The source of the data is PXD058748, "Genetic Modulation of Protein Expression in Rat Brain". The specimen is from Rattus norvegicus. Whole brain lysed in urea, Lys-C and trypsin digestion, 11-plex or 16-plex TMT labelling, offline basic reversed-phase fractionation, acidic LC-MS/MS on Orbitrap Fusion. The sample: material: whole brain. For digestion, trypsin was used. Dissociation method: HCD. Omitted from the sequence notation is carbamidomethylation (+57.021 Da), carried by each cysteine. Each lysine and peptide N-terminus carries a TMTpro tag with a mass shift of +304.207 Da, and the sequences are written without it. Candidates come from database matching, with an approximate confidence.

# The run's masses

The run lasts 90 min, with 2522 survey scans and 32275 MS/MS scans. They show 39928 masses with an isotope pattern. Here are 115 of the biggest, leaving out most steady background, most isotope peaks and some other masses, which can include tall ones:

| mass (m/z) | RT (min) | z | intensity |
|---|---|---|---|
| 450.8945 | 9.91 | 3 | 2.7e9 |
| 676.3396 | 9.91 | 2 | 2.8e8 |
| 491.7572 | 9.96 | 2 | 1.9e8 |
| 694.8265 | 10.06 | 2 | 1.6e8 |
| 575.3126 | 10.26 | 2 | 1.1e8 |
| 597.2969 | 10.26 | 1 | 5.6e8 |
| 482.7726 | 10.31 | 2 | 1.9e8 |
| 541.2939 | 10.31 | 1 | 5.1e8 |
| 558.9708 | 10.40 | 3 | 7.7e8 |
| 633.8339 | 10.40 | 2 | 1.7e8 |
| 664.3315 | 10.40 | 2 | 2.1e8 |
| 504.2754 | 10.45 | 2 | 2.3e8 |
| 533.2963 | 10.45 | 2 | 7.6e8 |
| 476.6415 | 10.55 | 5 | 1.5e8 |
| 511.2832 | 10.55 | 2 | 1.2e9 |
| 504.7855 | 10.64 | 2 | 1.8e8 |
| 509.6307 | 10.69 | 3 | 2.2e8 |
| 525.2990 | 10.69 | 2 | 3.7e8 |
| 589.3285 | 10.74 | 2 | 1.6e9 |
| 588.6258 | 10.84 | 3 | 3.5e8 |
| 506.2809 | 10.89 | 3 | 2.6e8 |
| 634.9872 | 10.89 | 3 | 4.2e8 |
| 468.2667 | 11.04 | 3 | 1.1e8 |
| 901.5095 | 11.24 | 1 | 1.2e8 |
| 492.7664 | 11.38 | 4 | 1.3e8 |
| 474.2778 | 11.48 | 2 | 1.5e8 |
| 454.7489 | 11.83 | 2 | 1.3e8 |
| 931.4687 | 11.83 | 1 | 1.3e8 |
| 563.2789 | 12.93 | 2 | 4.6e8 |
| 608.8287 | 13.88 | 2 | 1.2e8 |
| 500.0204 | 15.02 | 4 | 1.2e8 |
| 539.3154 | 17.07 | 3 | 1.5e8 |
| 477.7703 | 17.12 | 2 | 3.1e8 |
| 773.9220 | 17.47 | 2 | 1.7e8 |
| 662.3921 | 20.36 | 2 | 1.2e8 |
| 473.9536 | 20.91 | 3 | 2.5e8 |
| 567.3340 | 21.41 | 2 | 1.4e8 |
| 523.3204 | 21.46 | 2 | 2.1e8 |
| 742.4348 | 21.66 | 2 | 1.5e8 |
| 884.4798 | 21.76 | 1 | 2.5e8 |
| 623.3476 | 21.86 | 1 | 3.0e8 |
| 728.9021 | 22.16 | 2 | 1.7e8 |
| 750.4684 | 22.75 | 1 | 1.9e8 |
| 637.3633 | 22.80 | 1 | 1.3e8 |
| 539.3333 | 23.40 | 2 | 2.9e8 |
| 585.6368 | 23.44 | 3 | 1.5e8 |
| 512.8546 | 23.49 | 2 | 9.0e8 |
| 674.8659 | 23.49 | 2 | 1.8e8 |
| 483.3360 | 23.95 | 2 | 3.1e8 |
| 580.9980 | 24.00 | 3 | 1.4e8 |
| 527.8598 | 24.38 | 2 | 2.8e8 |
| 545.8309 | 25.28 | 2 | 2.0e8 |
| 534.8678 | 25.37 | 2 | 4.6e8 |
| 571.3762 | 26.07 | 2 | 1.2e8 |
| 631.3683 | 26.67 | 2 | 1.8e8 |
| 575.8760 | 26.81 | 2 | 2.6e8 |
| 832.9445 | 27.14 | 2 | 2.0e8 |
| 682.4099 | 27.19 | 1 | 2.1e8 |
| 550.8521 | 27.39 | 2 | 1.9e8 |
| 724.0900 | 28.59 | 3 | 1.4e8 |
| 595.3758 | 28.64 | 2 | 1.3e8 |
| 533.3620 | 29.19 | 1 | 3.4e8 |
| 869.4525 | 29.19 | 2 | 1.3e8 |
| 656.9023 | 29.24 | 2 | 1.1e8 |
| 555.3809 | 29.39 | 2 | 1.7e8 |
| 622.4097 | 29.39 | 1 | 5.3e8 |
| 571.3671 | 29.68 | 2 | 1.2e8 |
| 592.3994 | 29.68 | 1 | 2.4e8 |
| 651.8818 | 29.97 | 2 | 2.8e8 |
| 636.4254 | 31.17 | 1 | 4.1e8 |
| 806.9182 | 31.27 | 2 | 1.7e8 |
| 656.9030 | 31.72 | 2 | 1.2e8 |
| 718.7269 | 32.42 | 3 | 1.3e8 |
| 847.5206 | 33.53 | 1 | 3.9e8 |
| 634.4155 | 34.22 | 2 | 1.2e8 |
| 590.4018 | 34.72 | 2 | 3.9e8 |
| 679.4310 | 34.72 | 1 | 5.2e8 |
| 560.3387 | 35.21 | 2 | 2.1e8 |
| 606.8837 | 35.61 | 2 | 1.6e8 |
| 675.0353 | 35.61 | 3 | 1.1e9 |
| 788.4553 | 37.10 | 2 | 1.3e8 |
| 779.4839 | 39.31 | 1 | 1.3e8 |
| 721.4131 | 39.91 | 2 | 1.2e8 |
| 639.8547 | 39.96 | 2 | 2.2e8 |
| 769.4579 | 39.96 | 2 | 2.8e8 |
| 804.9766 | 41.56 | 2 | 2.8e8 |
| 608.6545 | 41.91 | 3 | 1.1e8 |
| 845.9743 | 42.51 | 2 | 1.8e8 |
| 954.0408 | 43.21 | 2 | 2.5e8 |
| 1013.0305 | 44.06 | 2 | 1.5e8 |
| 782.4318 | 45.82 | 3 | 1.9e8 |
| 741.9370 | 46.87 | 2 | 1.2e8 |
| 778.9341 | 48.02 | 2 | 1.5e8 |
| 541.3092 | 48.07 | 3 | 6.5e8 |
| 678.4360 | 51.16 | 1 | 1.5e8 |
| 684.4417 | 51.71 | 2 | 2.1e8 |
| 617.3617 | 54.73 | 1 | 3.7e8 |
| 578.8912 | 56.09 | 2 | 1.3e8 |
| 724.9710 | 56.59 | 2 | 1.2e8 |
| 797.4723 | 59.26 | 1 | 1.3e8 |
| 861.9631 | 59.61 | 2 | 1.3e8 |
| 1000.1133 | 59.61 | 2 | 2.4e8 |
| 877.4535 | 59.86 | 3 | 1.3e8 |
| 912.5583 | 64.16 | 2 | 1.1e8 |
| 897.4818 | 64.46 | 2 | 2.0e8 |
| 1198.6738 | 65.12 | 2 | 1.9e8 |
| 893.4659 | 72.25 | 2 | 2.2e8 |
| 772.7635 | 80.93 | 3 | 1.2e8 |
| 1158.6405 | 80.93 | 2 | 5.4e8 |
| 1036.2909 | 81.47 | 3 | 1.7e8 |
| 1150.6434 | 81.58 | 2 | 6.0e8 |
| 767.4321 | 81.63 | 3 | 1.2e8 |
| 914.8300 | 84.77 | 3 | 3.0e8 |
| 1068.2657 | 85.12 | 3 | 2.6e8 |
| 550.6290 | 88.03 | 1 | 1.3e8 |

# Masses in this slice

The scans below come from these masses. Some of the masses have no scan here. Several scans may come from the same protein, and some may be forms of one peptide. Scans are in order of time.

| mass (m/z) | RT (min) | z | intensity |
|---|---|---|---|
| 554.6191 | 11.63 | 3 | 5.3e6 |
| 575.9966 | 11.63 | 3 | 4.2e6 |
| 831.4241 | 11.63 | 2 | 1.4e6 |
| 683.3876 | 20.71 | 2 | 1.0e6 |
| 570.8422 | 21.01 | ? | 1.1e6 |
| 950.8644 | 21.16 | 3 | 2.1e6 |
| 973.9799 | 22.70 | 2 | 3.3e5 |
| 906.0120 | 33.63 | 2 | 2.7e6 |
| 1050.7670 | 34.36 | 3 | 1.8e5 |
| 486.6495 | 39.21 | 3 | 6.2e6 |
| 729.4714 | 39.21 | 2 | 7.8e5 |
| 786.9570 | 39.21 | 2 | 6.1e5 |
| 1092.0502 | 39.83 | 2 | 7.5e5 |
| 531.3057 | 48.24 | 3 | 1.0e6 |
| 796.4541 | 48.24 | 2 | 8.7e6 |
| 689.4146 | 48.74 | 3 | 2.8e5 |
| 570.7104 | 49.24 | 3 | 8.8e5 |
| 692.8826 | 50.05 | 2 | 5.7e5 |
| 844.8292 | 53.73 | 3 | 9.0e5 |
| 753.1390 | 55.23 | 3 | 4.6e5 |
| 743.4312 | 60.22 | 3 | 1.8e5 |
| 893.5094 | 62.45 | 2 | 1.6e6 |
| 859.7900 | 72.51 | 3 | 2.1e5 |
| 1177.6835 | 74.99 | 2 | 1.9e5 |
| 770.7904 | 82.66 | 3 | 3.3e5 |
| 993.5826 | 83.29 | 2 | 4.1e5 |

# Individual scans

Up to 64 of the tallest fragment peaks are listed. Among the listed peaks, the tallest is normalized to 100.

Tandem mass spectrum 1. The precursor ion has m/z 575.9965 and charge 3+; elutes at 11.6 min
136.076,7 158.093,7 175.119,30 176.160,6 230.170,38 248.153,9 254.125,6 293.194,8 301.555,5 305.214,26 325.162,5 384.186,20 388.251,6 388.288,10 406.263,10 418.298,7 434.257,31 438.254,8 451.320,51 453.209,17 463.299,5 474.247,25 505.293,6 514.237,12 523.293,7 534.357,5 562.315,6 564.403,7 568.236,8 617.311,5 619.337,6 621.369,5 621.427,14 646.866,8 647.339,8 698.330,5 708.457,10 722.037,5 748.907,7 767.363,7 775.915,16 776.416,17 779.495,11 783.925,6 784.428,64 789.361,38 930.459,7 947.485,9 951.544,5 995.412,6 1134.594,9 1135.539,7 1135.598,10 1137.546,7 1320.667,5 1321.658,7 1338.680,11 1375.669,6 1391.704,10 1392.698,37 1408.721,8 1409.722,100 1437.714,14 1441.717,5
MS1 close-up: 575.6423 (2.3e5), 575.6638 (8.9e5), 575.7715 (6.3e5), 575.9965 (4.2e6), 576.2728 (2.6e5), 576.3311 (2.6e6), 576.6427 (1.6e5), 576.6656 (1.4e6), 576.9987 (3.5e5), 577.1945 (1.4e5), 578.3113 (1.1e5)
Leading candidate: EAGGRGDASGLK
Assignment confidence: 0.99
Close rivals: none found
Protein: Mitochondrial import receptor subunit TOM70 (Tomm70, Q75Q39)
Peak identities: 451.32 (y1+), 434.26 (b1+), 305.21 (cleaved tag), 474.25 (b7++), 621.43 (y3+), 779.50 (y5+), 406.26 (a1+), 708.46 (y4+), 947.49 (b7+), 646.87 (y11++), 930.46 (b7-NH3+), 564.40 (y2+), 505.29 (b2+), 619.34 (b4+), 562.32 (b3+), 951.54 (y7+)

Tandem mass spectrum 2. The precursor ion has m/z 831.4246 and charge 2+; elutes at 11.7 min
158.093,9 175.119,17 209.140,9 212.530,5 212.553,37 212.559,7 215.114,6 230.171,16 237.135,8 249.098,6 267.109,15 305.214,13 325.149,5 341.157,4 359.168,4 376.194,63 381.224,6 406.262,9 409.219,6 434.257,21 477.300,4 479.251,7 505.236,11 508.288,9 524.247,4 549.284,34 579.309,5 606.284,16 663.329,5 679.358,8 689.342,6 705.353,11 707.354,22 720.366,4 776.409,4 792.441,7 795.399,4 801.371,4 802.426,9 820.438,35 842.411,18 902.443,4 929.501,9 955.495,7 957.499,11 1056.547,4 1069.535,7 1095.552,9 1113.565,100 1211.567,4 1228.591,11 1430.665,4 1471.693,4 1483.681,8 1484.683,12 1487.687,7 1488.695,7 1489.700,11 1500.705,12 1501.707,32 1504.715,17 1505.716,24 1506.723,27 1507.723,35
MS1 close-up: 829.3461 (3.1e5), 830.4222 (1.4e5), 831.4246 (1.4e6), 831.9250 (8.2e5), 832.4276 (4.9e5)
Leading candidate: EDGGLDGAGTPRGR
Assignment confidence: 0.90
Close rivals: none found
Protein: USH1 protein network component sans (Ush1g, D3ZTY5)
Peak identities: 1113.57 (y12+), 549.28 (b2+), 707.35 (b12-NH3++), 434.26 (b1+), 175.12 (y1+), 606.28 (y13-NH3++), 305.21 (cleaved tag), 1228.59 (y13+), 1095.55 (y12-H2O+), 406.26 (a1+), 158.09 (y1-NH3+), 215.11 (y2-NH3+), 663.33 (b4+), 1056.55 (y11+), 1211.57 (y13-NH3+), 776.41 (b5+)

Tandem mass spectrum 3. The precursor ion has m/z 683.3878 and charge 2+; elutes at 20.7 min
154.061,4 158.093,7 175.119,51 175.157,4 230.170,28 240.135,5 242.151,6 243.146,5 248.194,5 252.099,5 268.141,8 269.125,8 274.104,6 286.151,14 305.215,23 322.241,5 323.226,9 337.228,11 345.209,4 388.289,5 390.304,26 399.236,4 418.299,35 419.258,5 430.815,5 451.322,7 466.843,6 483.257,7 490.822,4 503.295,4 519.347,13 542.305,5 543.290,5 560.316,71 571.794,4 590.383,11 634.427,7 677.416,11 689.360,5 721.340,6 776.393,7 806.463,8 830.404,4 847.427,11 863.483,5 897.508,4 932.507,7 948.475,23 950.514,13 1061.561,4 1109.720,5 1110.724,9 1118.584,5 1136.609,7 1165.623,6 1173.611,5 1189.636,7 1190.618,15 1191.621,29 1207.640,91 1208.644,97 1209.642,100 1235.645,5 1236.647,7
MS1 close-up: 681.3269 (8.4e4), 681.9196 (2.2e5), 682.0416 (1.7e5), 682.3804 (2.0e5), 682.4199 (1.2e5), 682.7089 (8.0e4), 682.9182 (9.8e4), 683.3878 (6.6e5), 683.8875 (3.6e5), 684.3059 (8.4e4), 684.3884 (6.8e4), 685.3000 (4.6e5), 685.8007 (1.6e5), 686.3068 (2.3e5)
Leading candidate: LTASEGSLQR
Assignment confidence: 0.99
Close rivals: none found
Protein: Early endosome antigen 1 (Eea1, A0A8I6AIN6)
Peak identities: 560.32 (y5+), 175.12 (y1+), 418.30 (b1+), 390.30 (a1+), 305.22 (cleaved tag), 948.48 (y9+), 286.15 (y2-NH3+), 950.51 (b7+), 519.35 (b2+), 590.38 (b3+), 847.43 (y8+), 677.42 (b4+), 806.46 (b5+), 932.51 (b7-H2O+), 776.39 (y7+), 158.09 (y1-NH3+), 274.10 (internal-SEG), 863.48 (b6+), 543.29 (y5-NH3+), 689.36 (y6+), 542.31 (y5-H2O+), 399.24 (y3-NH3+), 503.30 (y4+), 830.40 (y8-NH3+)

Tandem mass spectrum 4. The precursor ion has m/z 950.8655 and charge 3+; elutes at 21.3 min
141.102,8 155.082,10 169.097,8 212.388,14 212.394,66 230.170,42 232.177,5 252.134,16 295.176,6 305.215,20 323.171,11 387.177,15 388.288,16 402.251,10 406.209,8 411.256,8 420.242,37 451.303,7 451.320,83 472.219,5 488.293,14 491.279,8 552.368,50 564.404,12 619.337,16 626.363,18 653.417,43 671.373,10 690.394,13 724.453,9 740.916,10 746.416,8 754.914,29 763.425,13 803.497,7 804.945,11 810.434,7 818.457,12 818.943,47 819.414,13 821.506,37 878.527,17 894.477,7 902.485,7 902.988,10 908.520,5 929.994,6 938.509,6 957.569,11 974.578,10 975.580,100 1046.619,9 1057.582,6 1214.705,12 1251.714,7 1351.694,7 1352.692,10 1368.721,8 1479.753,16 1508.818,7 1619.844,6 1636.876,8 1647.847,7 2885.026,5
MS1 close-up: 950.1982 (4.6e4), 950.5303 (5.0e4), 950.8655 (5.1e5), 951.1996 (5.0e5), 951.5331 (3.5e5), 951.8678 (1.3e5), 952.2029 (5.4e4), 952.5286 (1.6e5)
Leading candidate: DAQAEKQEQPAAPGPATTK
Assignment confidence: 0.99
Close rivals: none found
Protein: Cell cycle exit and neuronal differentiation protein 1 (Cend1, Q5FVI4)
Peak identities: 975.58 (y7+), 451.32 (y1+), 552.37 (y2+), 818.94 (b9++), 653.42 (y3+), 420.24 (b1+), 821.51 (y5+), 754.91 (b8++), 305.22 (cleaved tag), 626.36 (b6++), 878.53 (y6+), 252.13 (internal-PGP), 619.34 (b3+), 488.29 (y7++), 690.39 (b7++), 819.41 (b5+), 1214.71 (y10+), 323.17 (internal-APGP), 957.57 (y7-H2O+), 902.99 (b11++), 402.25 (y5-H2O++), 155.08 (internal-PG), 724.45 (y4+), 1046.62 (y8+), 1636.88 (b9+), 491.28 (b2+), 411.26 (y5++), 169.10 (internal-PA), 141.10 (internal-PA-CO), 894.48 (b11-NH3++), 1251.71 (b6+), 803.50 (y5-H2O+), 810.43 (b9-NH3++), 1508.82 (b8+), 929.99 (b12-NH3++), 938.51 (b12++), 1619.84 (b9-NH3+)

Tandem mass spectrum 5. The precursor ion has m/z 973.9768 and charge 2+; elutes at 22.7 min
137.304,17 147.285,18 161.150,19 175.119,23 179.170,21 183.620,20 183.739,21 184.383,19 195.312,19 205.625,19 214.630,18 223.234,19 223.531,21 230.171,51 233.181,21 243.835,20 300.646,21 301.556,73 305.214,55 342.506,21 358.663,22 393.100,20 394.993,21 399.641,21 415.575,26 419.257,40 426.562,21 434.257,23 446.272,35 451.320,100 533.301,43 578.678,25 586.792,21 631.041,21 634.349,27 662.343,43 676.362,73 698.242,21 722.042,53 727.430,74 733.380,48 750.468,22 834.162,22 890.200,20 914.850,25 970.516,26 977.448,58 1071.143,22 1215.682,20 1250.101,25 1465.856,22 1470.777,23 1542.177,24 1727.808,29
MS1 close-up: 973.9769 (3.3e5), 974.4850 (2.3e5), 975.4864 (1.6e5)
Leading candidate: NNEAEDQDFEK
Assignment confidence: 0.90
Close rivals: none found
Protein: Elongin-A (Eloa, Q63187)
Peak identities: 451.32 (y1+), 727.43 (y3+), 977.45 (b6+), 305.21 (cleaved tag), 733.38 (b4+), 662.34 (b3+), 533.30 (b2+), 419.26 (b1+), 634.35 (a3+), 970.52 (y5+)

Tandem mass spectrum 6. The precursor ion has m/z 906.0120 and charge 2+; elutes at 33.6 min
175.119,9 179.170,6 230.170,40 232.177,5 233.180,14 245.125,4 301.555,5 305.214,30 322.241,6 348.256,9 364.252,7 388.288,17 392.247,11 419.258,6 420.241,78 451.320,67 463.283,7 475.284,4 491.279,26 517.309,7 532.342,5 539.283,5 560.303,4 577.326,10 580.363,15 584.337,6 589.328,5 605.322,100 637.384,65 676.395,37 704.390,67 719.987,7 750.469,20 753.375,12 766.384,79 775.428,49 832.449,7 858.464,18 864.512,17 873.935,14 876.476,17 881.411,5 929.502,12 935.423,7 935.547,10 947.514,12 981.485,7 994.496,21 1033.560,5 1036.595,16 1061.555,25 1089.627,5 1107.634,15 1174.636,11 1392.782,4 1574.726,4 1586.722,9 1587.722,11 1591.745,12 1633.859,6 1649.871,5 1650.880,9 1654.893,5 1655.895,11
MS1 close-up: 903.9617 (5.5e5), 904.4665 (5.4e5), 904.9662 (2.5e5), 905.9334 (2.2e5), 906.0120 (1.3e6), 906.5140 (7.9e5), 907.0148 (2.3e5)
Leading candidate: DANVATANLGEK
Assignment confidence: 0.99
Close rivals: none found
Protein: Secretogranin-1 (Chgb, O35314)
Peak identities: 605.32 (b3+), 420.24 (b1+), 451.32 (y1+), 704.39 (b4+), 637.38 (y3+), 775.43 (b5+), 676.40 (a4+), 305.21 (cleaved tag), 491.28 (b2+), 1061.56 (b8+), 750.47 (y4+), 858.46 (b6-H2O+), 864.51 (y5+), 876.48 (b6+), 1036.60 (y7+), 580.36 (y2+), 1107.63 (y8+), 929.50 (b7-H2O+), 947.51 (b7+), 1174.64 (b9+), 392.25 (a1+), 935.55 (y6+), 577.33 (a3+), 463.28 (a2+), 1033.56 (a8+), 1089.63 (y8-H2O+)

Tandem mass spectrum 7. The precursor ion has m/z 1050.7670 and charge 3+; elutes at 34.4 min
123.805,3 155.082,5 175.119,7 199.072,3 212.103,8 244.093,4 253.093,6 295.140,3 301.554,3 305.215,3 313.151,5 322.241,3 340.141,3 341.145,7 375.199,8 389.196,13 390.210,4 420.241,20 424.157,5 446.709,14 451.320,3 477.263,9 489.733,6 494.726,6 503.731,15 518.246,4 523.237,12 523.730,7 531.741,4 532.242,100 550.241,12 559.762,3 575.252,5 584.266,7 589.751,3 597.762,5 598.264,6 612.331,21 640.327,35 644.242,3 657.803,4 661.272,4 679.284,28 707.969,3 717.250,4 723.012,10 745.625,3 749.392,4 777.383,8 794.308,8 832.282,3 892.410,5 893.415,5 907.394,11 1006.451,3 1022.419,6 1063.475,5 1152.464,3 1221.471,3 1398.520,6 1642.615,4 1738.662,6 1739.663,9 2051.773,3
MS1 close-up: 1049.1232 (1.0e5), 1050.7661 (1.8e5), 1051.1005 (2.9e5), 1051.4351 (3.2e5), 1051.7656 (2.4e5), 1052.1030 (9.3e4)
Leading candidate: DGYHDNGMFAPGGESCEDIDECGTGR
Assignment confidence: 0.99
Close rivals: none found
Protein: Protein kinase C-binding protein NELL2 (Nell2, Q62918)
Peak identities: 532.24 (b7++), 640.33 (b3+), 679.28 (y6+), 612.33 (a3+), 420.24 (b1+), 503.73 (b6++), 446.71 (b5++), 389.20 (b4++), 550.24 (y5+), 523.24 (b7-H2O++), 907.39 (y8+), 1739.66 (y16+ isotope), 477.26 (b2+), 794.31 (y7+), 212.10 (internal-PGG), 777.38 (b4+), 341.15 (internal-PGGE), 523.73 (b7-NH3++), 175.12 (y1+), 253.09 (internal-HD), 494.73 (b6-H2O++), 1398.52 (y12+), 1022.42 (y9+), 1738.66 (y16+), 598.26 (b8++ isotope), 893.42 (b5+ isotope), 155.08 (internal-PG), 892.41 (b5+), 1063.48 (b7+), 424.16 (internal-HDNG), 597.76 (b8++), 749.39 (a4+), 390.21 (y4+), 244.09 (internal-GGE), 661.27 (y6-H2O+), 305.22 (cleaved tag), 340.14 (y6++), 1006.45 (b6+)

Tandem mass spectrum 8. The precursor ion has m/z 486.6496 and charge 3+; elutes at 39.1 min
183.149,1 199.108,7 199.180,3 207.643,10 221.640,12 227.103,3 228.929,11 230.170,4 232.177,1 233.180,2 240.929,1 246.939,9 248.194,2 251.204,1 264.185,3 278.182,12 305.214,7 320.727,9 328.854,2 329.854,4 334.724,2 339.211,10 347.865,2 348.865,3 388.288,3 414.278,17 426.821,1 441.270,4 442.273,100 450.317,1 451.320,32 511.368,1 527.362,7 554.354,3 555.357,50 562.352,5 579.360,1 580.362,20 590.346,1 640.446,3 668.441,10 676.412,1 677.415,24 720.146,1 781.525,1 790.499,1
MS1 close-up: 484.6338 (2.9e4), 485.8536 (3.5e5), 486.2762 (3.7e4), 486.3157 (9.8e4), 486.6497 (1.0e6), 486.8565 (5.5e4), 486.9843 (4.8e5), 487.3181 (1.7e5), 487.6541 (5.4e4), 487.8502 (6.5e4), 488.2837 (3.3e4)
Leading candidate: HLILPEK
Assignment confidence: 0.98
Close rivals: none found
Protein: U5 small nuclear ribonucleoprotein 200 kDa helicase (Snrnp200, F1LNJ2)
Peak identities: 442.27 (b1+), 555.36 (b2+), 451.32 (y1+), 677.42 (y3+), 580.36 (y2+), 414.28 (a1+), 278.18 (b2++), 221.64 (b1++), 668.44 (b3+), 339.21 (y3++), 527.36 (a2+), 199.11 (internal-PE-CO), 305.21 (cleaved tag), 562.35 (y2-H2O+), 227.10 (internal-PE), 640.45 (a3+), 334.72 (b3++), 790.50 (y4+), 781.53 (b4+)

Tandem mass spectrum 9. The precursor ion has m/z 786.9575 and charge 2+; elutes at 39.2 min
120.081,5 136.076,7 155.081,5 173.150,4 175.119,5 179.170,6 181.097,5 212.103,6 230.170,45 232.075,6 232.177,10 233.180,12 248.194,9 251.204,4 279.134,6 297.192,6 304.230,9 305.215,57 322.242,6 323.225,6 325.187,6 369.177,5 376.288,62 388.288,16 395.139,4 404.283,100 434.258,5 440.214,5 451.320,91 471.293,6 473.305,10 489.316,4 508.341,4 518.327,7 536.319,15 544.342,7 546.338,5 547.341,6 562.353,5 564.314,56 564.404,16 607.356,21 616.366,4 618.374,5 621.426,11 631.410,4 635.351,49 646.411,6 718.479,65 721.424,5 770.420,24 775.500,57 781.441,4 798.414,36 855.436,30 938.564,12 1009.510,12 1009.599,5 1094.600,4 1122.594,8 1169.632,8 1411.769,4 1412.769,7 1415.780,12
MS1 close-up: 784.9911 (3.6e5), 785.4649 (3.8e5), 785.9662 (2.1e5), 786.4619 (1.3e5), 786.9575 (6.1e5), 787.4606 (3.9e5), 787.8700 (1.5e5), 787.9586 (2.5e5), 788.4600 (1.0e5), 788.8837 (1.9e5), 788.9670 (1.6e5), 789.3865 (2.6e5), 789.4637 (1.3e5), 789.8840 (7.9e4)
Leading candidate: VCAYGPGLK
Assignment confidence: 0.99
Close rivals: none found
Protein: Filamin-C (Flnc, D3ZHA0)
Peak identities: 404.28 (b1+), 451.32 (y1+), 718.48 (y4+), 376.29 (a1+), 775.50 (y5+), 305.22 (cleaved tag), 564.31 (b2+), 635.35 (b3+), 798.41 (b4+), 855.44 (b5+), 770.42 (a4+), 607.36 (a3+), 564.40 (y2+), 536.32 (a2+), 938.56 (y6+), 1009.51 (b7+), 621.43 (y3+), 1169.63 (y8+), 1122.59 (b8+), 136.08 (imm(Y)), 212.10 (internal-GPG), 232.08 (internal-CA), 325.19 (internal-GPGL), 1009.60 (y7+), 155.08 (internal-GP), 395.14 (internal-CAY), 1094.60 (a8+)

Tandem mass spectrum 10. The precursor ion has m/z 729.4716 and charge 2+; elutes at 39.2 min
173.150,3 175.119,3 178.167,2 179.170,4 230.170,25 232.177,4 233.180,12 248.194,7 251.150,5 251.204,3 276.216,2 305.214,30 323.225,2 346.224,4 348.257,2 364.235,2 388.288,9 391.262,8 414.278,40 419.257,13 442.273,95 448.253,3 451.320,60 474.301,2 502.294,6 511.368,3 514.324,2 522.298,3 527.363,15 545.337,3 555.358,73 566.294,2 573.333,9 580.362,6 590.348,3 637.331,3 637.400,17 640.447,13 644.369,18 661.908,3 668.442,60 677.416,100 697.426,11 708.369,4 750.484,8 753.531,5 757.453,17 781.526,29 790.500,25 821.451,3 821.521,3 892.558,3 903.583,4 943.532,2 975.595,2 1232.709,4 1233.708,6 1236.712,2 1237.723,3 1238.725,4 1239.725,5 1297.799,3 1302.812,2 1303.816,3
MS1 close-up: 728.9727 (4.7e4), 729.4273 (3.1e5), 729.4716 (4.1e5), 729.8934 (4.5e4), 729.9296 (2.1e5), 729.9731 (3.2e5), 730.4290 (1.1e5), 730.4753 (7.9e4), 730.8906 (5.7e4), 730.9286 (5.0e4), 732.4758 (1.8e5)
Same neutral mass as scan 8, at another charge and at about the same time. Recurring here: scan 8's b1+, b2+, b3+, b4+, y1+, y2+, y3+ and y4+.
Leading candidate: HLILPEK
Assignment confidence: 0.98
Close rivals: none found
Protein: U5 small nuclear ribonucleoprotein 200 kDa helicase (Snrnp200, F1LNJ2)
Peak identities: 677.42 (y3+), 442.27 (b1+), 555.36 (b2+), 451.32 (y1+), 668.44 (b3+), 414.28 (a1+), 305.21 (cleaved tag), 781.53 (b4+), 790.50 (y4+), 527.36 (a2+), 640.45 (a3+), 391.26 (b4++), 580.36 (y2+), 753.53 (a4+), 903.58 (y5+)

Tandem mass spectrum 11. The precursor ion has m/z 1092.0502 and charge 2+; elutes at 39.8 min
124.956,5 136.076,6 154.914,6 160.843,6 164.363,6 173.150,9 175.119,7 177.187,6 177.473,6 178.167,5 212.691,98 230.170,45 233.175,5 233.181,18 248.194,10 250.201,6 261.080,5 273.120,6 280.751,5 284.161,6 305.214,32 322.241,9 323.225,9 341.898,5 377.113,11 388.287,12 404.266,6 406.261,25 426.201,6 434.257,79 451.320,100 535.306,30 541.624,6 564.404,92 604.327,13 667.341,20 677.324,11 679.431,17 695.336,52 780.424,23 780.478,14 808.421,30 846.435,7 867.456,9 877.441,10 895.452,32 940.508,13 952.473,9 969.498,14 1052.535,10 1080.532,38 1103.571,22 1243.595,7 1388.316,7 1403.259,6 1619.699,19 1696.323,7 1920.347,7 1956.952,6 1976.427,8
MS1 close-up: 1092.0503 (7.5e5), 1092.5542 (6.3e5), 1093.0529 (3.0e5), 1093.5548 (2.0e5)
Leading candidate: ETCLSGQYCTDIK
Assignment confidence: 0.99
Close rivals: none found
Protein: Rho GTPase-activating protein 5 (Arhgap5, A6HBI5)
Peak identities: 451.32 (y1+), 564.40 (y2+), 434.26 (b1+), 695.34 (b3+), 1080.53 (b7+), 305.21 (cleaved tag), 895.45 (b5+), 535.31 (b2+), 808.42 (b4+), 406.26 (a1+), 780.42 (a4+), 1103.57 (y6+), 667.34 (a3+), 1619.70 (b11+), 679.43 (y3+), 780.48 (y4+), 940.51 (y5+), 677.32 (b3-H2O+), 377.11 (internal-CTD), 877.44 (b5-H2O+), 1052.54 (a7+), 952.47 (b6+), 867.46 (a5+), 1243.60 (b8+), 136.08 (imm(Y)), 273.12 (internal-SGQ)

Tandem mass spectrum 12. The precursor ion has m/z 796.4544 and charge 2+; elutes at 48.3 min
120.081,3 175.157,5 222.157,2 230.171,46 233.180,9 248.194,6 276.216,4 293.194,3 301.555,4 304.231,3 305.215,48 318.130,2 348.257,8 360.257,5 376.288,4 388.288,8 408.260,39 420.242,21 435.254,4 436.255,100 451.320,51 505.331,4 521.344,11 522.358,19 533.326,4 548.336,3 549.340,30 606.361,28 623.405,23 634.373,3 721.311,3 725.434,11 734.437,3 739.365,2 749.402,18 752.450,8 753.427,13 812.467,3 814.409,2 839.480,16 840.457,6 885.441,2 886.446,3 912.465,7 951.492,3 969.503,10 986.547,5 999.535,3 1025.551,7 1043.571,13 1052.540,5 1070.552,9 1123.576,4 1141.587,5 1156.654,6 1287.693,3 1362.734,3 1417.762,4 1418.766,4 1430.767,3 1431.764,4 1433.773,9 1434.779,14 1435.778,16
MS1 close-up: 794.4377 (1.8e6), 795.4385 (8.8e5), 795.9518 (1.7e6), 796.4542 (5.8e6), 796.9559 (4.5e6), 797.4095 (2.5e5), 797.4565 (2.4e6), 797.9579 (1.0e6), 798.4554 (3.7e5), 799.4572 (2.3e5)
Leading candidate: MIGFSETAK
Assignment confidence: 0.99
Close rivals: none found
Protein: Vesicle-fusing ATPase (Nsf, Q9QUL6)
Peak identities: 436.26 (b1+), 451.32 (y1+), 305.22 (cleaved tag), 408.26 (a1+), 549.34 (b2+), 606.36 (b3+), 623.41 (y3+), 420.24 (y5++), 522.36 (y2+), 839.48 (y5+), 1043.57 (y7+), 753.43 (b4+), 725.43 (a4+), 521.34 (a2+), 969.50 (b6+), 1070.55 (b7+), 752.45 (y4+), 1025.55 (y7-H2O+), 1156.65 (y8+), 840.46 (b5+), 1141.59 (b8+), 1052.54 (b7-H2O+), 986.55 (y6+), 1123.58 (b8-H2O+), 505.33 (y2-NH3+), 951.49 (b6-H2O+), 812.47 (a5+), 734.44 (y4-H2O+), 120.08 (imm(F)), 318.13 (internal-SET)

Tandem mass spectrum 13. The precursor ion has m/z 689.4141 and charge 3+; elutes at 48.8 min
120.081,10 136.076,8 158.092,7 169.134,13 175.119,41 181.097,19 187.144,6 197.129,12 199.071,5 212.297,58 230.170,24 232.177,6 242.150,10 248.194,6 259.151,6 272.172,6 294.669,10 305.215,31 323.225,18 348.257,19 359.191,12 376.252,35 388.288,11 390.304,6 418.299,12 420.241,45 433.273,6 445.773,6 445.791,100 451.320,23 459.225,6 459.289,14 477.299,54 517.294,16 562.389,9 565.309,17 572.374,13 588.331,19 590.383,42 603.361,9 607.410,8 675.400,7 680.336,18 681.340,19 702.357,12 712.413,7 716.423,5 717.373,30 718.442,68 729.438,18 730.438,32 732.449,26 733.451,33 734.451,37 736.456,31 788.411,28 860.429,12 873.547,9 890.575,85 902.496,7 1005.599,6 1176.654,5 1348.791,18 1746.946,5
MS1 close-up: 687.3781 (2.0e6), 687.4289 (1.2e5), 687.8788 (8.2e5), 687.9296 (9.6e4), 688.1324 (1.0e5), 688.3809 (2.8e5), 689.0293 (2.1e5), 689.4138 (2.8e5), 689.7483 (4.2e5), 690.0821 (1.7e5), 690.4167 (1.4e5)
Leading candidate: ATIQPVFDPSKVR
Assignment confidence: 0.99
Close rivals: none found
Protein: Filamin-C (Flnc, D3ZHA0)
Peak identities: 445.79 (y5++), 890.58 (y5+), 718.44 (b4+), 477.30 (b2+), 590.38 (b3+), 175.12 (y1+), 376.25 (b1+), 305.22 (cleaved tag), 348.26 (a1+), 1348.79 (y9+), 459.29 (b2-H2O+), 572.37 (b3-H2O+), 169.13 (internal-PV-CO), 197.13 (internal-PV), 120.08 (imm(F)), 242.15 (internal-IQ), 562.39 (a3+), 873.55 (y5-NH3+), 158.09 (y1-NH3+), 459.23 (internal-PVFD), 1005.60 (y6+), 1176.65 (b8+)
Looks chimeric with: DPAEALQLPM(ox)DYVQR, 3+, precursor 689.36. Ions: 517.29 (b2+), 565.31 (y4+), 588.33 (b3+), 680.34 (y5+), 717.37 (b4+), 788.41 (b5+)

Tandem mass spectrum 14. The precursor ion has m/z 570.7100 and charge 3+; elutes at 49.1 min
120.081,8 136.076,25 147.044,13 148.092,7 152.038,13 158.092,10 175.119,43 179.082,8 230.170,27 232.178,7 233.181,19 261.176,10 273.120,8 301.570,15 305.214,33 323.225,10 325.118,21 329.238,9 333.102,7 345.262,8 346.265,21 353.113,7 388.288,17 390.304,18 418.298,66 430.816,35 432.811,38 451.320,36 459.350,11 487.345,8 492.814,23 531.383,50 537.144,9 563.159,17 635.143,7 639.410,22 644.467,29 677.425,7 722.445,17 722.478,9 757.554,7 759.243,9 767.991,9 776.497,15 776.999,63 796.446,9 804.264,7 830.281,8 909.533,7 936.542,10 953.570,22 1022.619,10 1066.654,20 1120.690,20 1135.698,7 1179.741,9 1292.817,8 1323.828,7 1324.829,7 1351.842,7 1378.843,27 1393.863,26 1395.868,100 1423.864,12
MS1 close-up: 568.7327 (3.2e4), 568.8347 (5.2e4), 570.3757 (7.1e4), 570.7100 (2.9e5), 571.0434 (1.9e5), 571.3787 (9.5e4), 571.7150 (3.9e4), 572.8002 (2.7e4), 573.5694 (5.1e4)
Leading candidate: LLIIGTTSRK
Assignment confidence: 0.99
Close rivals: none found
Protein: Vesicle-fusing ATPase (Nsf, Q9QUL6)
Peak identities: 418.30 (b1+), 531.38 (b2+), 451.32 (y1+), 305.21 (cleaved tag), 644.47 (b3+), 953.57 (y6+), 1066.65 (y7+), 390.30 (a1+), 936.54 (y6-NH3+), 1179.74 (y8+), 1292.82 (y9+), 757.55 (b4+), 677.43 (y3-NH3+)

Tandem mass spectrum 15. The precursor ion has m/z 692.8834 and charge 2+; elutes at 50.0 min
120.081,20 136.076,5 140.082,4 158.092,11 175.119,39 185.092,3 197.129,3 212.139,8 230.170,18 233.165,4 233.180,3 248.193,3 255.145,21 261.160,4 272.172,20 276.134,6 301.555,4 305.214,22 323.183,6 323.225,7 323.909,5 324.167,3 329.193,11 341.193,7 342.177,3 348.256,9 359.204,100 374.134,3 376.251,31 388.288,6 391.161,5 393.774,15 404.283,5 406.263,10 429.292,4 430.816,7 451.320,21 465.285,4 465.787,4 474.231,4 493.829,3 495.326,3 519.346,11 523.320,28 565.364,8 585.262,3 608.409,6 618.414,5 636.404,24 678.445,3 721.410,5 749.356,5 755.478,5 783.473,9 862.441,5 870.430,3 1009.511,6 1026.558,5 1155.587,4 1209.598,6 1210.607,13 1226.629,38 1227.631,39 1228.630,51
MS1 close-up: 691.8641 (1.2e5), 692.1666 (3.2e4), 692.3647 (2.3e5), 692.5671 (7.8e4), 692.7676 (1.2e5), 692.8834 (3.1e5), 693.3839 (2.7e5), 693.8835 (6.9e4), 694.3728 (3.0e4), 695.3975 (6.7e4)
Leading candidate: AFLFQDSPR
Assignment confidence: 0.99
Close rivals: none found
Protein: Protein kinase C-binding protein NELL2 (Nell2, Q62918)
Peak identities: 359.20 (y3+), 175.12 (y1+), 376.25 (b1+), 523.32 (b2+), 636.40 (b3+), 305.21 (cleaved tag), 255.15 (y2-NH3+), 272.17 (y2+), 120.08 (imm(F)), 158.09 (y1-NH3+), 348.26 (a1+), 783.47 (b4+), 341.19 (y3-H2O+), 276.13 (internal-FQ), 608.41 (a3+), 1009.51 (y8+), 391.16 (internal-FQD), 1026.56 (b6+), 749.36 (y6+), 862.44 (y7+), 755.48 (a4+), 474.23 (y4+), 233.17 (internal-FL-CO), 261.16 (internal-FL), 342.18 (y3-NH3+), 495.33 (a2+), 185.09 (internal-SP), 585.26 (y5-NH3+)

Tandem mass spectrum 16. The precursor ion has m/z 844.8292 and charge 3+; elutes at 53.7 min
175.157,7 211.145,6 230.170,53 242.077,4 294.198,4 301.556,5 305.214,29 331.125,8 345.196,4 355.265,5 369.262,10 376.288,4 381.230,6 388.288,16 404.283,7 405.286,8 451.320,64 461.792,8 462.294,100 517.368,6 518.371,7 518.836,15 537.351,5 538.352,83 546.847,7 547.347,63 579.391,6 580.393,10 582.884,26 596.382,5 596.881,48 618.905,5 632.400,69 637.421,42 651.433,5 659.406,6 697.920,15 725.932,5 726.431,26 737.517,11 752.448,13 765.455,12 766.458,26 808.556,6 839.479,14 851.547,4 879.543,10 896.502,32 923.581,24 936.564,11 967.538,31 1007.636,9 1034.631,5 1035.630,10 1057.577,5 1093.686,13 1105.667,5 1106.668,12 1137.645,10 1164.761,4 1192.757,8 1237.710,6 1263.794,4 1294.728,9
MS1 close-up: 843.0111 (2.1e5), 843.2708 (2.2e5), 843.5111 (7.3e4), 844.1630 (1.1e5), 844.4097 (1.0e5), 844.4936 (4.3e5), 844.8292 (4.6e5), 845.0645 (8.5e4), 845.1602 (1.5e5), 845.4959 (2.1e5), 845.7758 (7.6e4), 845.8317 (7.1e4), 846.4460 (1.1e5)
Leading candidate: KADIGVAMGIAGSDVSK via the M+1 peak
Assignment confidence: 0.90
Close rivals: none found
Protein: Sodium/potassium-transporting ATPase subunit alpha-3 (Atp1a3, P06687)
Peak identities: 462.29 (b3++), 538.35 (y2+), 632.40 (b7++), 451.32 (y1+), 547.35 (b5++), 596.88 (b6++), 637.42 (y3+), 896.50 (y6+), 967.54 (y7+), 305.21 (cleaved tag), 726.43 (b9++), 923.58 (b3+), 518.84 (b4++), 697.92 (b8++), 839.48 (y5+), 752.45 (y4+), 1093.69 (b5+), 737.52 (b1+), 1137.65 (y9+), 369.26 (b1++), 1192.76 (b6+), 331.13 (internal-AGSD), 808.56 (b2+), 1263.79 (b7+), 1164.76 (a6+)

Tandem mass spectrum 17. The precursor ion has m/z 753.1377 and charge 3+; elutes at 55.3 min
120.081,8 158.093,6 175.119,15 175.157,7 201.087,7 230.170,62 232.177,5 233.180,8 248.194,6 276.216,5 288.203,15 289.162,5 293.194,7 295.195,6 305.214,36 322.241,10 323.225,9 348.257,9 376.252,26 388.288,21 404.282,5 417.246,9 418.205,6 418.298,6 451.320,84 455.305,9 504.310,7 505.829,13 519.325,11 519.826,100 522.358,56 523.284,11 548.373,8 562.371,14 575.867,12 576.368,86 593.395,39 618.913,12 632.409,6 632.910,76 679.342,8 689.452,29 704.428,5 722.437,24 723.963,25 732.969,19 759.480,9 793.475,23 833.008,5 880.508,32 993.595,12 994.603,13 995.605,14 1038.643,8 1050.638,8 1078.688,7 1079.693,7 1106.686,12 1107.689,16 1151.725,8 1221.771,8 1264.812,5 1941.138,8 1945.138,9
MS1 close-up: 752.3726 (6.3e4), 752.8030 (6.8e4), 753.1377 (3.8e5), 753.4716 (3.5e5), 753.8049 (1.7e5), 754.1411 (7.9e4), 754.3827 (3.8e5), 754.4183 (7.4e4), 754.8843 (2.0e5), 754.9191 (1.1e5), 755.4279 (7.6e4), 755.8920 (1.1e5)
Leading candidate: AKTELLLSAEAAK
Assignment confidence: 0.99
Close rivals: none found
Protein: Early endosome antigen 1 (Eea1, A0A8I6AIN6)
Peak identities: 519.83 (b4++), 576.37 (b5++), 451.32 (y1+), 632.91 (b6++), 522.36 (y2+), 593.40 (y3+), 305.21 (cleaved tag), 880.51 (y6+), 689.45 (b7++), 376.25 (b1+), 723.96 (b8-H2O++), 722.44 (y4+), 793.48 (y5+), 732.97 (b8++), 995.61 (y7+ 2nd isotope), 994.60 (y7+ isotope), 993.60 (y7+), 455.31 (b3++), 759.48 (b9-H2O++), 348.26 (a1+), 1038.64 (b4+), 1151.73 (b5+), 201.09 (internal-AE), 833.01 (b10++), 1264.81 (b6+), 704.43 (y4-H2O+)

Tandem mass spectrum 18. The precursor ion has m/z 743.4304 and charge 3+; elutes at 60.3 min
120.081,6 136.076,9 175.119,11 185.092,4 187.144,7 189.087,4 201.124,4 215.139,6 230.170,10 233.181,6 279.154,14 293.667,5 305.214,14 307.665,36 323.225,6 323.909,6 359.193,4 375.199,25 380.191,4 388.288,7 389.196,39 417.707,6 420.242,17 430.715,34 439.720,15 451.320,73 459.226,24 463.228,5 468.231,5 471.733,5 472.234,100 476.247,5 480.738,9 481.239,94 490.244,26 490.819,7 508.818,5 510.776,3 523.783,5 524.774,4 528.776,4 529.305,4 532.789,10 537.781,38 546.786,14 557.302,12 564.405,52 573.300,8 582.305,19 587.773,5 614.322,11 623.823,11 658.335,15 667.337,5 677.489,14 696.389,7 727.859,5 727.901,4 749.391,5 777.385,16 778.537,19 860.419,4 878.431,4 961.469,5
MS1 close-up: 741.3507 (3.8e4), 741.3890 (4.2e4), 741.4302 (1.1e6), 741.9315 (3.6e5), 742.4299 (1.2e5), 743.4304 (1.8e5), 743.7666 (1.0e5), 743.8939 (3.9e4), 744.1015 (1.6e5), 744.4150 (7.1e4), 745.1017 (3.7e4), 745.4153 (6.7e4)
Leading candidate: DHGYTTLATSVTLLK
Assignment confidence: 0.99
Close rivals: none found
Protein: SWI/SNF-related matrix-associated actin-dependent regulator of chromatin subfamily B member 1 (Smarcb1, A0ABK0KYM1)
Peak identities: 481.24 (b6-H2O++), 451.32 (y1+), 564.41 (y2+), 389.20 (b4++), 537.78 (b7-H2O++), 307.67 (b3++), 430.72 (b5-H2O++), 490.24 (b6++), 582.31 (b8++), 778.54 (y4+), 420.24 (b1+), 777.39 (b4+), 439.72 (b5++), 305.21 (cleaved tag), 279.15 (b2++), 677.49 (y3+), 546.79 (b7++), 557.30 (b2+), 623.82 (b9-H2O++), 614.32 (b3+), 136.08 (imm(Y)), 573.30 (b8-H2O++), 187.14 (internal-TL-CO), 215.14 (internal-TL), 749.39 (a4+), 961.47 (b6-H2O+), 667.34 (b10-H2O++), 189.09 (internal-TS), 860.42 (b5-H2O+), 201.12 (internal-VT), 359.19 (internal-ATSV), 529.31 (a2+), 878.43 (b5+), 380.19 (b4-H2O++)

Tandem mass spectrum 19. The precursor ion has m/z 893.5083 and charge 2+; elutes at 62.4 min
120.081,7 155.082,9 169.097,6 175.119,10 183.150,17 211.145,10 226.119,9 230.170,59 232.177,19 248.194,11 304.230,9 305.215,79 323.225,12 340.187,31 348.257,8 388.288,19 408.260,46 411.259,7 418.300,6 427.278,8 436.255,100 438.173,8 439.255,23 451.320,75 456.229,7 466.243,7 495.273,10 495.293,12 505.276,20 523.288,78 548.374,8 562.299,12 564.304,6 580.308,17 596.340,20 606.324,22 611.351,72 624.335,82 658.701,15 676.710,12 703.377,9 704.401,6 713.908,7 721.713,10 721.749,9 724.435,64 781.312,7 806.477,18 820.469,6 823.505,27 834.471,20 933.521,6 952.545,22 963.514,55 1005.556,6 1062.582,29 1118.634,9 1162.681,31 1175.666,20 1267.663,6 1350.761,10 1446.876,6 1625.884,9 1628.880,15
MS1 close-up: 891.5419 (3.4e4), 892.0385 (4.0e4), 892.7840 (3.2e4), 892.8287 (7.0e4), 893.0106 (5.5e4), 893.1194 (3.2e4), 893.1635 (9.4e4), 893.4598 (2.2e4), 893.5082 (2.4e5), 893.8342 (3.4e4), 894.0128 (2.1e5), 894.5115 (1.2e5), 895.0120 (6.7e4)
Leading candidate: MSTPIEVLCK
Assignment confidence: 0.99
Close rivals: none found
Protein: Casein kinase I isoform delta (Csnk1d, Q06486)
Peak identities: 436.26 (b1+), 624.34 (b3+), 305.22 (cleaved tag), 523.29 (b2+), 451.32 (y1+), 611.35 (y2+), 724.44 (y3+), 963.51 (b6+), 408.26 (a1+), 340.19 (internal-PIE), 1162.68 (y7+), 1062.58 (b7+), 823.51 (y4+), 439.26 (internal-PIEV), 952.55 (y5+), 606.32 (b3-H2O+), 834.47 (b5+), 505.28 (b2-H2O+), 1175.67 (b8+), 596.34 (a3+), 806.48 (y4-NH3+), 183.15 (internal-PI-CO), 495.29 (a2+), 1350.76 (y9+), 211.15 (internal-PI), 703.38 (b4-H2O+)

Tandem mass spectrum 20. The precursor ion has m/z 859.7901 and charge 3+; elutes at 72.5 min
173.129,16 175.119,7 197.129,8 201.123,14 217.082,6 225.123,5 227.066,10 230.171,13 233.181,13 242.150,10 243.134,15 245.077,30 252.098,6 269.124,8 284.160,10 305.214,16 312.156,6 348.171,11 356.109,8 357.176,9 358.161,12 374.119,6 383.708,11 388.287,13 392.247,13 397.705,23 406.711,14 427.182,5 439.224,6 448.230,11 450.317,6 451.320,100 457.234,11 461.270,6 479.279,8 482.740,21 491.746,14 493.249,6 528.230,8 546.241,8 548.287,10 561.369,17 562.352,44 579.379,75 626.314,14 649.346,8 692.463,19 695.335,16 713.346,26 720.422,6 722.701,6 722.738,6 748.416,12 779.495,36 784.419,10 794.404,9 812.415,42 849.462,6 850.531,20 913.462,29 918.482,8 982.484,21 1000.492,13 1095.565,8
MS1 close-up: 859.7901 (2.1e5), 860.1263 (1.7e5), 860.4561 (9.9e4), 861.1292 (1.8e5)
Leading candidate: SSM(ox)SVTSLEDELQASIQK
Assignment confidence: 0.99
Close rivals: none found
Protein: Sidoreflexin (Sfxn1, A0A8I6AC07)
Peak identities: 451.32 (y1+), 579.38 (y2+), 562.35 (y2-NH3+), 812.42 (b5+), 779.50 (y4+), 245.08 (internal-ED), 913.46 (b6+), 713.35 (b4+), 982.48 (b7-H2O+), 850.53 (y5+), 692.46 (y3+), 561.37 (y2-H2O+), 695.34 (b4-H2O+), 305.21 (cleaved tag), 173.13 (internal-VT-CO), 243.13 (internal-LE), 201.12 (internal-VT), 626.31 (b3+), 392.25 (b1+), 1000.49 (b7+), 358.16 (internal-LED), 748.42 (b5-CH4SO+), 242.15 (internal-LQ), 784.42 (a5+), 227.07 (internal-ED-H2O), 794.40 (b5-H2O+), 479.28 (b2+), 356.11 (internal-EDE-H2O), 649.35 (b4-CH4SO+), 1095.57 (b8-H2O+), 849.46 (b6-CH4SO+), 217.08 (internal-ED-CO), 461.27 (b2-H2O+), 374.12 (internal-EDE), 225.12 (internal-LE-H2O)

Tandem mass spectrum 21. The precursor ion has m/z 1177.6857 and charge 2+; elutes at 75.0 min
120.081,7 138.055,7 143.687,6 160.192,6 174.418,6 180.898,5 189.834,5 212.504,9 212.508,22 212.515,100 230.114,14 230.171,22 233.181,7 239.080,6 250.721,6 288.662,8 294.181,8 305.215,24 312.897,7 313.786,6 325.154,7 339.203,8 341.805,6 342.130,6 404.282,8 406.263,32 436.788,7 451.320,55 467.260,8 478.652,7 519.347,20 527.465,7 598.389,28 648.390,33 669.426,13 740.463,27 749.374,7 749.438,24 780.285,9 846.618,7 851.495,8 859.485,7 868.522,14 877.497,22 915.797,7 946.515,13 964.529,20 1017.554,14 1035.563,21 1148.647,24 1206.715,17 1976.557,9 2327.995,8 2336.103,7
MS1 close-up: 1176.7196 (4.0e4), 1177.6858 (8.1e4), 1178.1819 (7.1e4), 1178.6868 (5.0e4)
Leading candidate: TLETQSALGPALQAAFK
Assignment confidence: 0.99
Close rivals: none found
Protein: SEC24 homolog A, COPII coat complex component (Sec24a, D3ZZA8)
Peak identities: 451.32 (y1+), 648.39 (b3+), 406.26 (b1+), 598.39 (y2+), 740.46 (y4+), 749.44 (b4+), 1148.65 (b8+), 305.22 (cleaved tag), 877.50 (b5+), 1035.56 (b7+), 964.53 (b6+), 519.35 (b2+), 1206.72 (y9+), 868.52 (y5+), 230.11 (internal-TQ), 1017.55 (b7-H2O+), 946.52 (b6-H2O+), 669.43 (y3+), 851.50 (y5-NH3+), 339.20 (internal-ALGP), 859.49 (b5-H2O+), 120.08 (imm(F))

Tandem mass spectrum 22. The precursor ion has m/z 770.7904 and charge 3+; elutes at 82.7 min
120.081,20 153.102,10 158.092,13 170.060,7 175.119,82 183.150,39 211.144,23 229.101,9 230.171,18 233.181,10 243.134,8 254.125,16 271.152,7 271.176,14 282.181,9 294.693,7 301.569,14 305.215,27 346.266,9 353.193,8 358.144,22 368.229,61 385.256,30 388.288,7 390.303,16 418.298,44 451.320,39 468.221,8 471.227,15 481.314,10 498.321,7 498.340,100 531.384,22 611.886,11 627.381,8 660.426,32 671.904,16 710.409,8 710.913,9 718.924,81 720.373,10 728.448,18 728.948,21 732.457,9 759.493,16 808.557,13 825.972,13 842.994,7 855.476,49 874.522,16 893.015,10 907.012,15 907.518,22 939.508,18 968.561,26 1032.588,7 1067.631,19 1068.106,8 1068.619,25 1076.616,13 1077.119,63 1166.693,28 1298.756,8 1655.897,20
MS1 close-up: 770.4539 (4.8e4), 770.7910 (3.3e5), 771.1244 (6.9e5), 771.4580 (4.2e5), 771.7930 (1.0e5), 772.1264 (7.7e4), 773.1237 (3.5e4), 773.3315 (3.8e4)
Leading candidate: LLEVDNRVVLPMELPIR
Assignment confidence: 0.99
Close rivals: none found
Protein: Cytochrome c oxidase subunit 2 (Mt-co2, P00406)
Peak identities: 498.34 (y4+), 175.12 (y1+), 718.92 (y12++), 368.23 (y3-NH3+), 855.48 (y7+), 418.30 (b1+), 183.15 (internal-LP-CO), 660.43 (b3+), 385.26 (y3+), 1166.69 (y10+), 305.22 (cleaved tag), 968.56 (y8+), 1068.62 (b16++), 211.14 (internal-LP), 907.52 (b13++ isotope), 358.14 (internal-PME), 531.38 (b2+), 728.95 (b10++ isotope), 1067.63 (y9+), 728.45 (b10++), 671.90 (b9++), 390.30 (a1+), 874.52 (b5+), 759.49 (b4+), 471.23 (internal-LPME), 907.01 (b13++), 271.18 (y2-NH3+), 825.97 (y14++), 158.09 (y1-NH3+), 481.31 (y4-NH3+), 229.10 (internal-PM), 710.91 (y12-NH3++ isotope), 710.41 (y12-NH3++), 627.38 (y5+), 243.13 (internal-LE), 271.15 (internal-NR)

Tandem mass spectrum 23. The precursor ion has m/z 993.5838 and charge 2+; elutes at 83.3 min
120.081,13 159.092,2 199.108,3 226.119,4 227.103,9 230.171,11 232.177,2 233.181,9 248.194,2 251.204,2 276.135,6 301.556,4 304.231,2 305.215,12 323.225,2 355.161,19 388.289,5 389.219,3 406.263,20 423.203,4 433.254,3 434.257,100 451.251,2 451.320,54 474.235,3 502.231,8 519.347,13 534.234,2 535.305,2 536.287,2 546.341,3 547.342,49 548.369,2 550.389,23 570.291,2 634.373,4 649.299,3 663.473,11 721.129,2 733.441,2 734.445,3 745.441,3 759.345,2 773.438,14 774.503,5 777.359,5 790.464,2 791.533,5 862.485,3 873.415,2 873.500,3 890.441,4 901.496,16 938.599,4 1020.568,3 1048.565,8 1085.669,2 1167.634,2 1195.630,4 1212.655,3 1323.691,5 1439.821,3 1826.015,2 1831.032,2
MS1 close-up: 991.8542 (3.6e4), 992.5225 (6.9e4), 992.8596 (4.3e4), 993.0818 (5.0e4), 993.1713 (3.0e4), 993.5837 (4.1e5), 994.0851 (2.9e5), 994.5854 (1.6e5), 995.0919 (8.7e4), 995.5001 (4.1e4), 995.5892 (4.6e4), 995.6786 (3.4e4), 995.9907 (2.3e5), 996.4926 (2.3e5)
Leading candidate: ELPEQFFQLVK
Assignment confidence: 0.99
Close rivals: none found
Protein: Leucine-rich repeat-containing protein 1 (Lrrc1, G3V6R4)
Peak identities: 434.26 (b1+), 451.32 (y1+), 547.34 (b2+), 550.39 (y2+), 406.26 (a1+), 355.16 (internal-PEQ), 901.50 (b5+), 773.44 (b4+), 120.08 (imm(F)), 519.35 (a2+), 305.22 (cleaved tag), 663.47 (y3+), 227.10 (internal-PE), 502.23 (internal-PEQF), 1048.57 (b6+), 276.14 (internal-QF), 777.36 (internal-PEQFFQ), 791.53 (y4+), 1323.69 (b8+), 774.50 (y4-NH3+), 423.20 (internal-QFF), 938.60 (y5+), 1195.63 (b7+), 649.30 (internal-PEQFF), 745.44 (a4+), 1439.82 (y9+), 1020.57 (a6+), 389.22 (internal-FQL), 199.11 (internal-PE-CO), 873.50 (a5+), 1085.67 (y6+), 536.29 (internal-FFQL), 1167.63 (a7+)

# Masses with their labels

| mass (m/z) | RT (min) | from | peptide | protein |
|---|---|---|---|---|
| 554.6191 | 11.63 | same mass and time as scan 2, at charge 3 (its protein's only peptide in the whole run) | EDGGLDGAGTPRGR | Ush1g (rests on one peptide) |
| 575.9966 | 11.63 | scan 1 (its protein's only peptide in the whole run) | EAGGRGDASGLK | Tomm70 (rests on one peptide) |
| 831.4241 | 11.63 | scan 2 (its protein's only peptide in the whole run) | EDGGLDGAGTPRGR | Ush1g (rests on one peptide) |
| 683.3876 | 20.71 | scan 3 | LTASEGSLQR | Eea1 |
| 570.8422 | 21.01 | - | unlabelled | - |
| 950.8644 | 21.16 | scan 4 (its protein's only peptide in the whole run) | DAQAEKQEQPAAPGPATTK | Cend1 (rests on one peptide) |
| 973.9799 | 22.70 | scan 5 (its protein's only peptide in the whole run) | NNEAEDQDFEK | Eloa (rests on one peptide) |
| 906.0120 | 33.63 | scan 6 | DANVATANLGEK | Chgb |
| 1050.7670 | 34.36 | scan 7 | DGYHDNGMFAPGGESCEDIDECGTGR | Nell2 |
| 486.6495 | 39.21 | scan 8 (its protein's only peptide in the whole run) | HLILPEK | Snrnp200 (rests on one peptide) |
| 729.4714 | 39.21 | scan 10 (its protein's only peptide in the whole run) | HLILPEK | Snrnp200 (rests on one peptide) |
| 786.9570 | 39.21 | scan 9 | VCAYGPGLK | Flnc |
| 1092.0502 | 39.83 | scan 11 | ETCLSGQYCTDIK | Arhgap5 |
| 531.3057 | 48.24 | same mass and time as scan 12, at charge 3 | MIGFSETAK | Nsf |
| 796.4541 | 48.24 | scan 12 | MIGFSETAK | Nsf |
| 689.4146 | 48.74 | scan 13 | ATIQPVFDPSKVR | Flnc |
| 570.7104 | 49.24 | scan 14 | LLIIGTTSRK | Nsf |
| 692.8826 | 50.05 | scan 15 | AFLFQDSPR | Nell2 |
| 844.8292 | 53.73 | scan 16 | KADIGVAMGIAGSDVSK via the M+1 peak | Atp1a3 |
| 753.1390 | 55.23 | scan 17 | AKTELLLSAEAAK | Eea1 |
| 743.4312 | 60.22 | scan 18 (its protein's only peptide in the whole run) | DHGYTTLATSVTLLK | Smarcb1 (rests on one peptide) |
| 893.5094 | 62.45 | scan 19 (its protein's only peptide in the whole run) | MSTPIEVLCK | Csnk1d (rests on one peptide) |
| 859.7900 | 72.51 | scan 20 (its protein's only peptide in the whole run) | SSM(ox)SVTSLEDELQASIQK | Sfxn1 (rests on one peptide) |
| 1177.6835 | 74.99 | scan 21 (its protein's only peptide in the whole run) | TLETQSALGPALQAAFK | Sec24a (rests on one peptide) |
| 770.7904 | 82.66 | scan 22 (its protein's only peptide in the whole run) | LLEVDNRVVLPMELPIR | Mt-co2 (rests on one peptide) |
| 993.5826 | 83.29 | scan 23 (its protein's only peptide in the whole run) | ELPEQFFQLVK | Lrrc1 (rests on one peptide) |

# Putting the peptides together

- Scans 3 and 17: 2 peptides of Early endosome antigen 1 (Eea1, A0A8I6AIN6). These scans cover residues 500-509 and 793-805 of its 1558 residues.
- Scans 7 and 15: 2 peptides of Protein kinase C-binding protein NELL2 (Nell2, Q62918). These scans cover residues 60-68 and 588-613 of its 819 residues.
- Scans 9 and 13: 2 peptides of Filamin-C (Flnc, D3ZHA0). These scans cover residues 1066-1074 and 1148-1160 of its 2726 residues.
- Scans 12 and 14: 2 peptides of Vesicle-fusing ATPase (Nsf, Q9QUL6). These scans cover residues 573-581 and 640-649 of its 744 residues.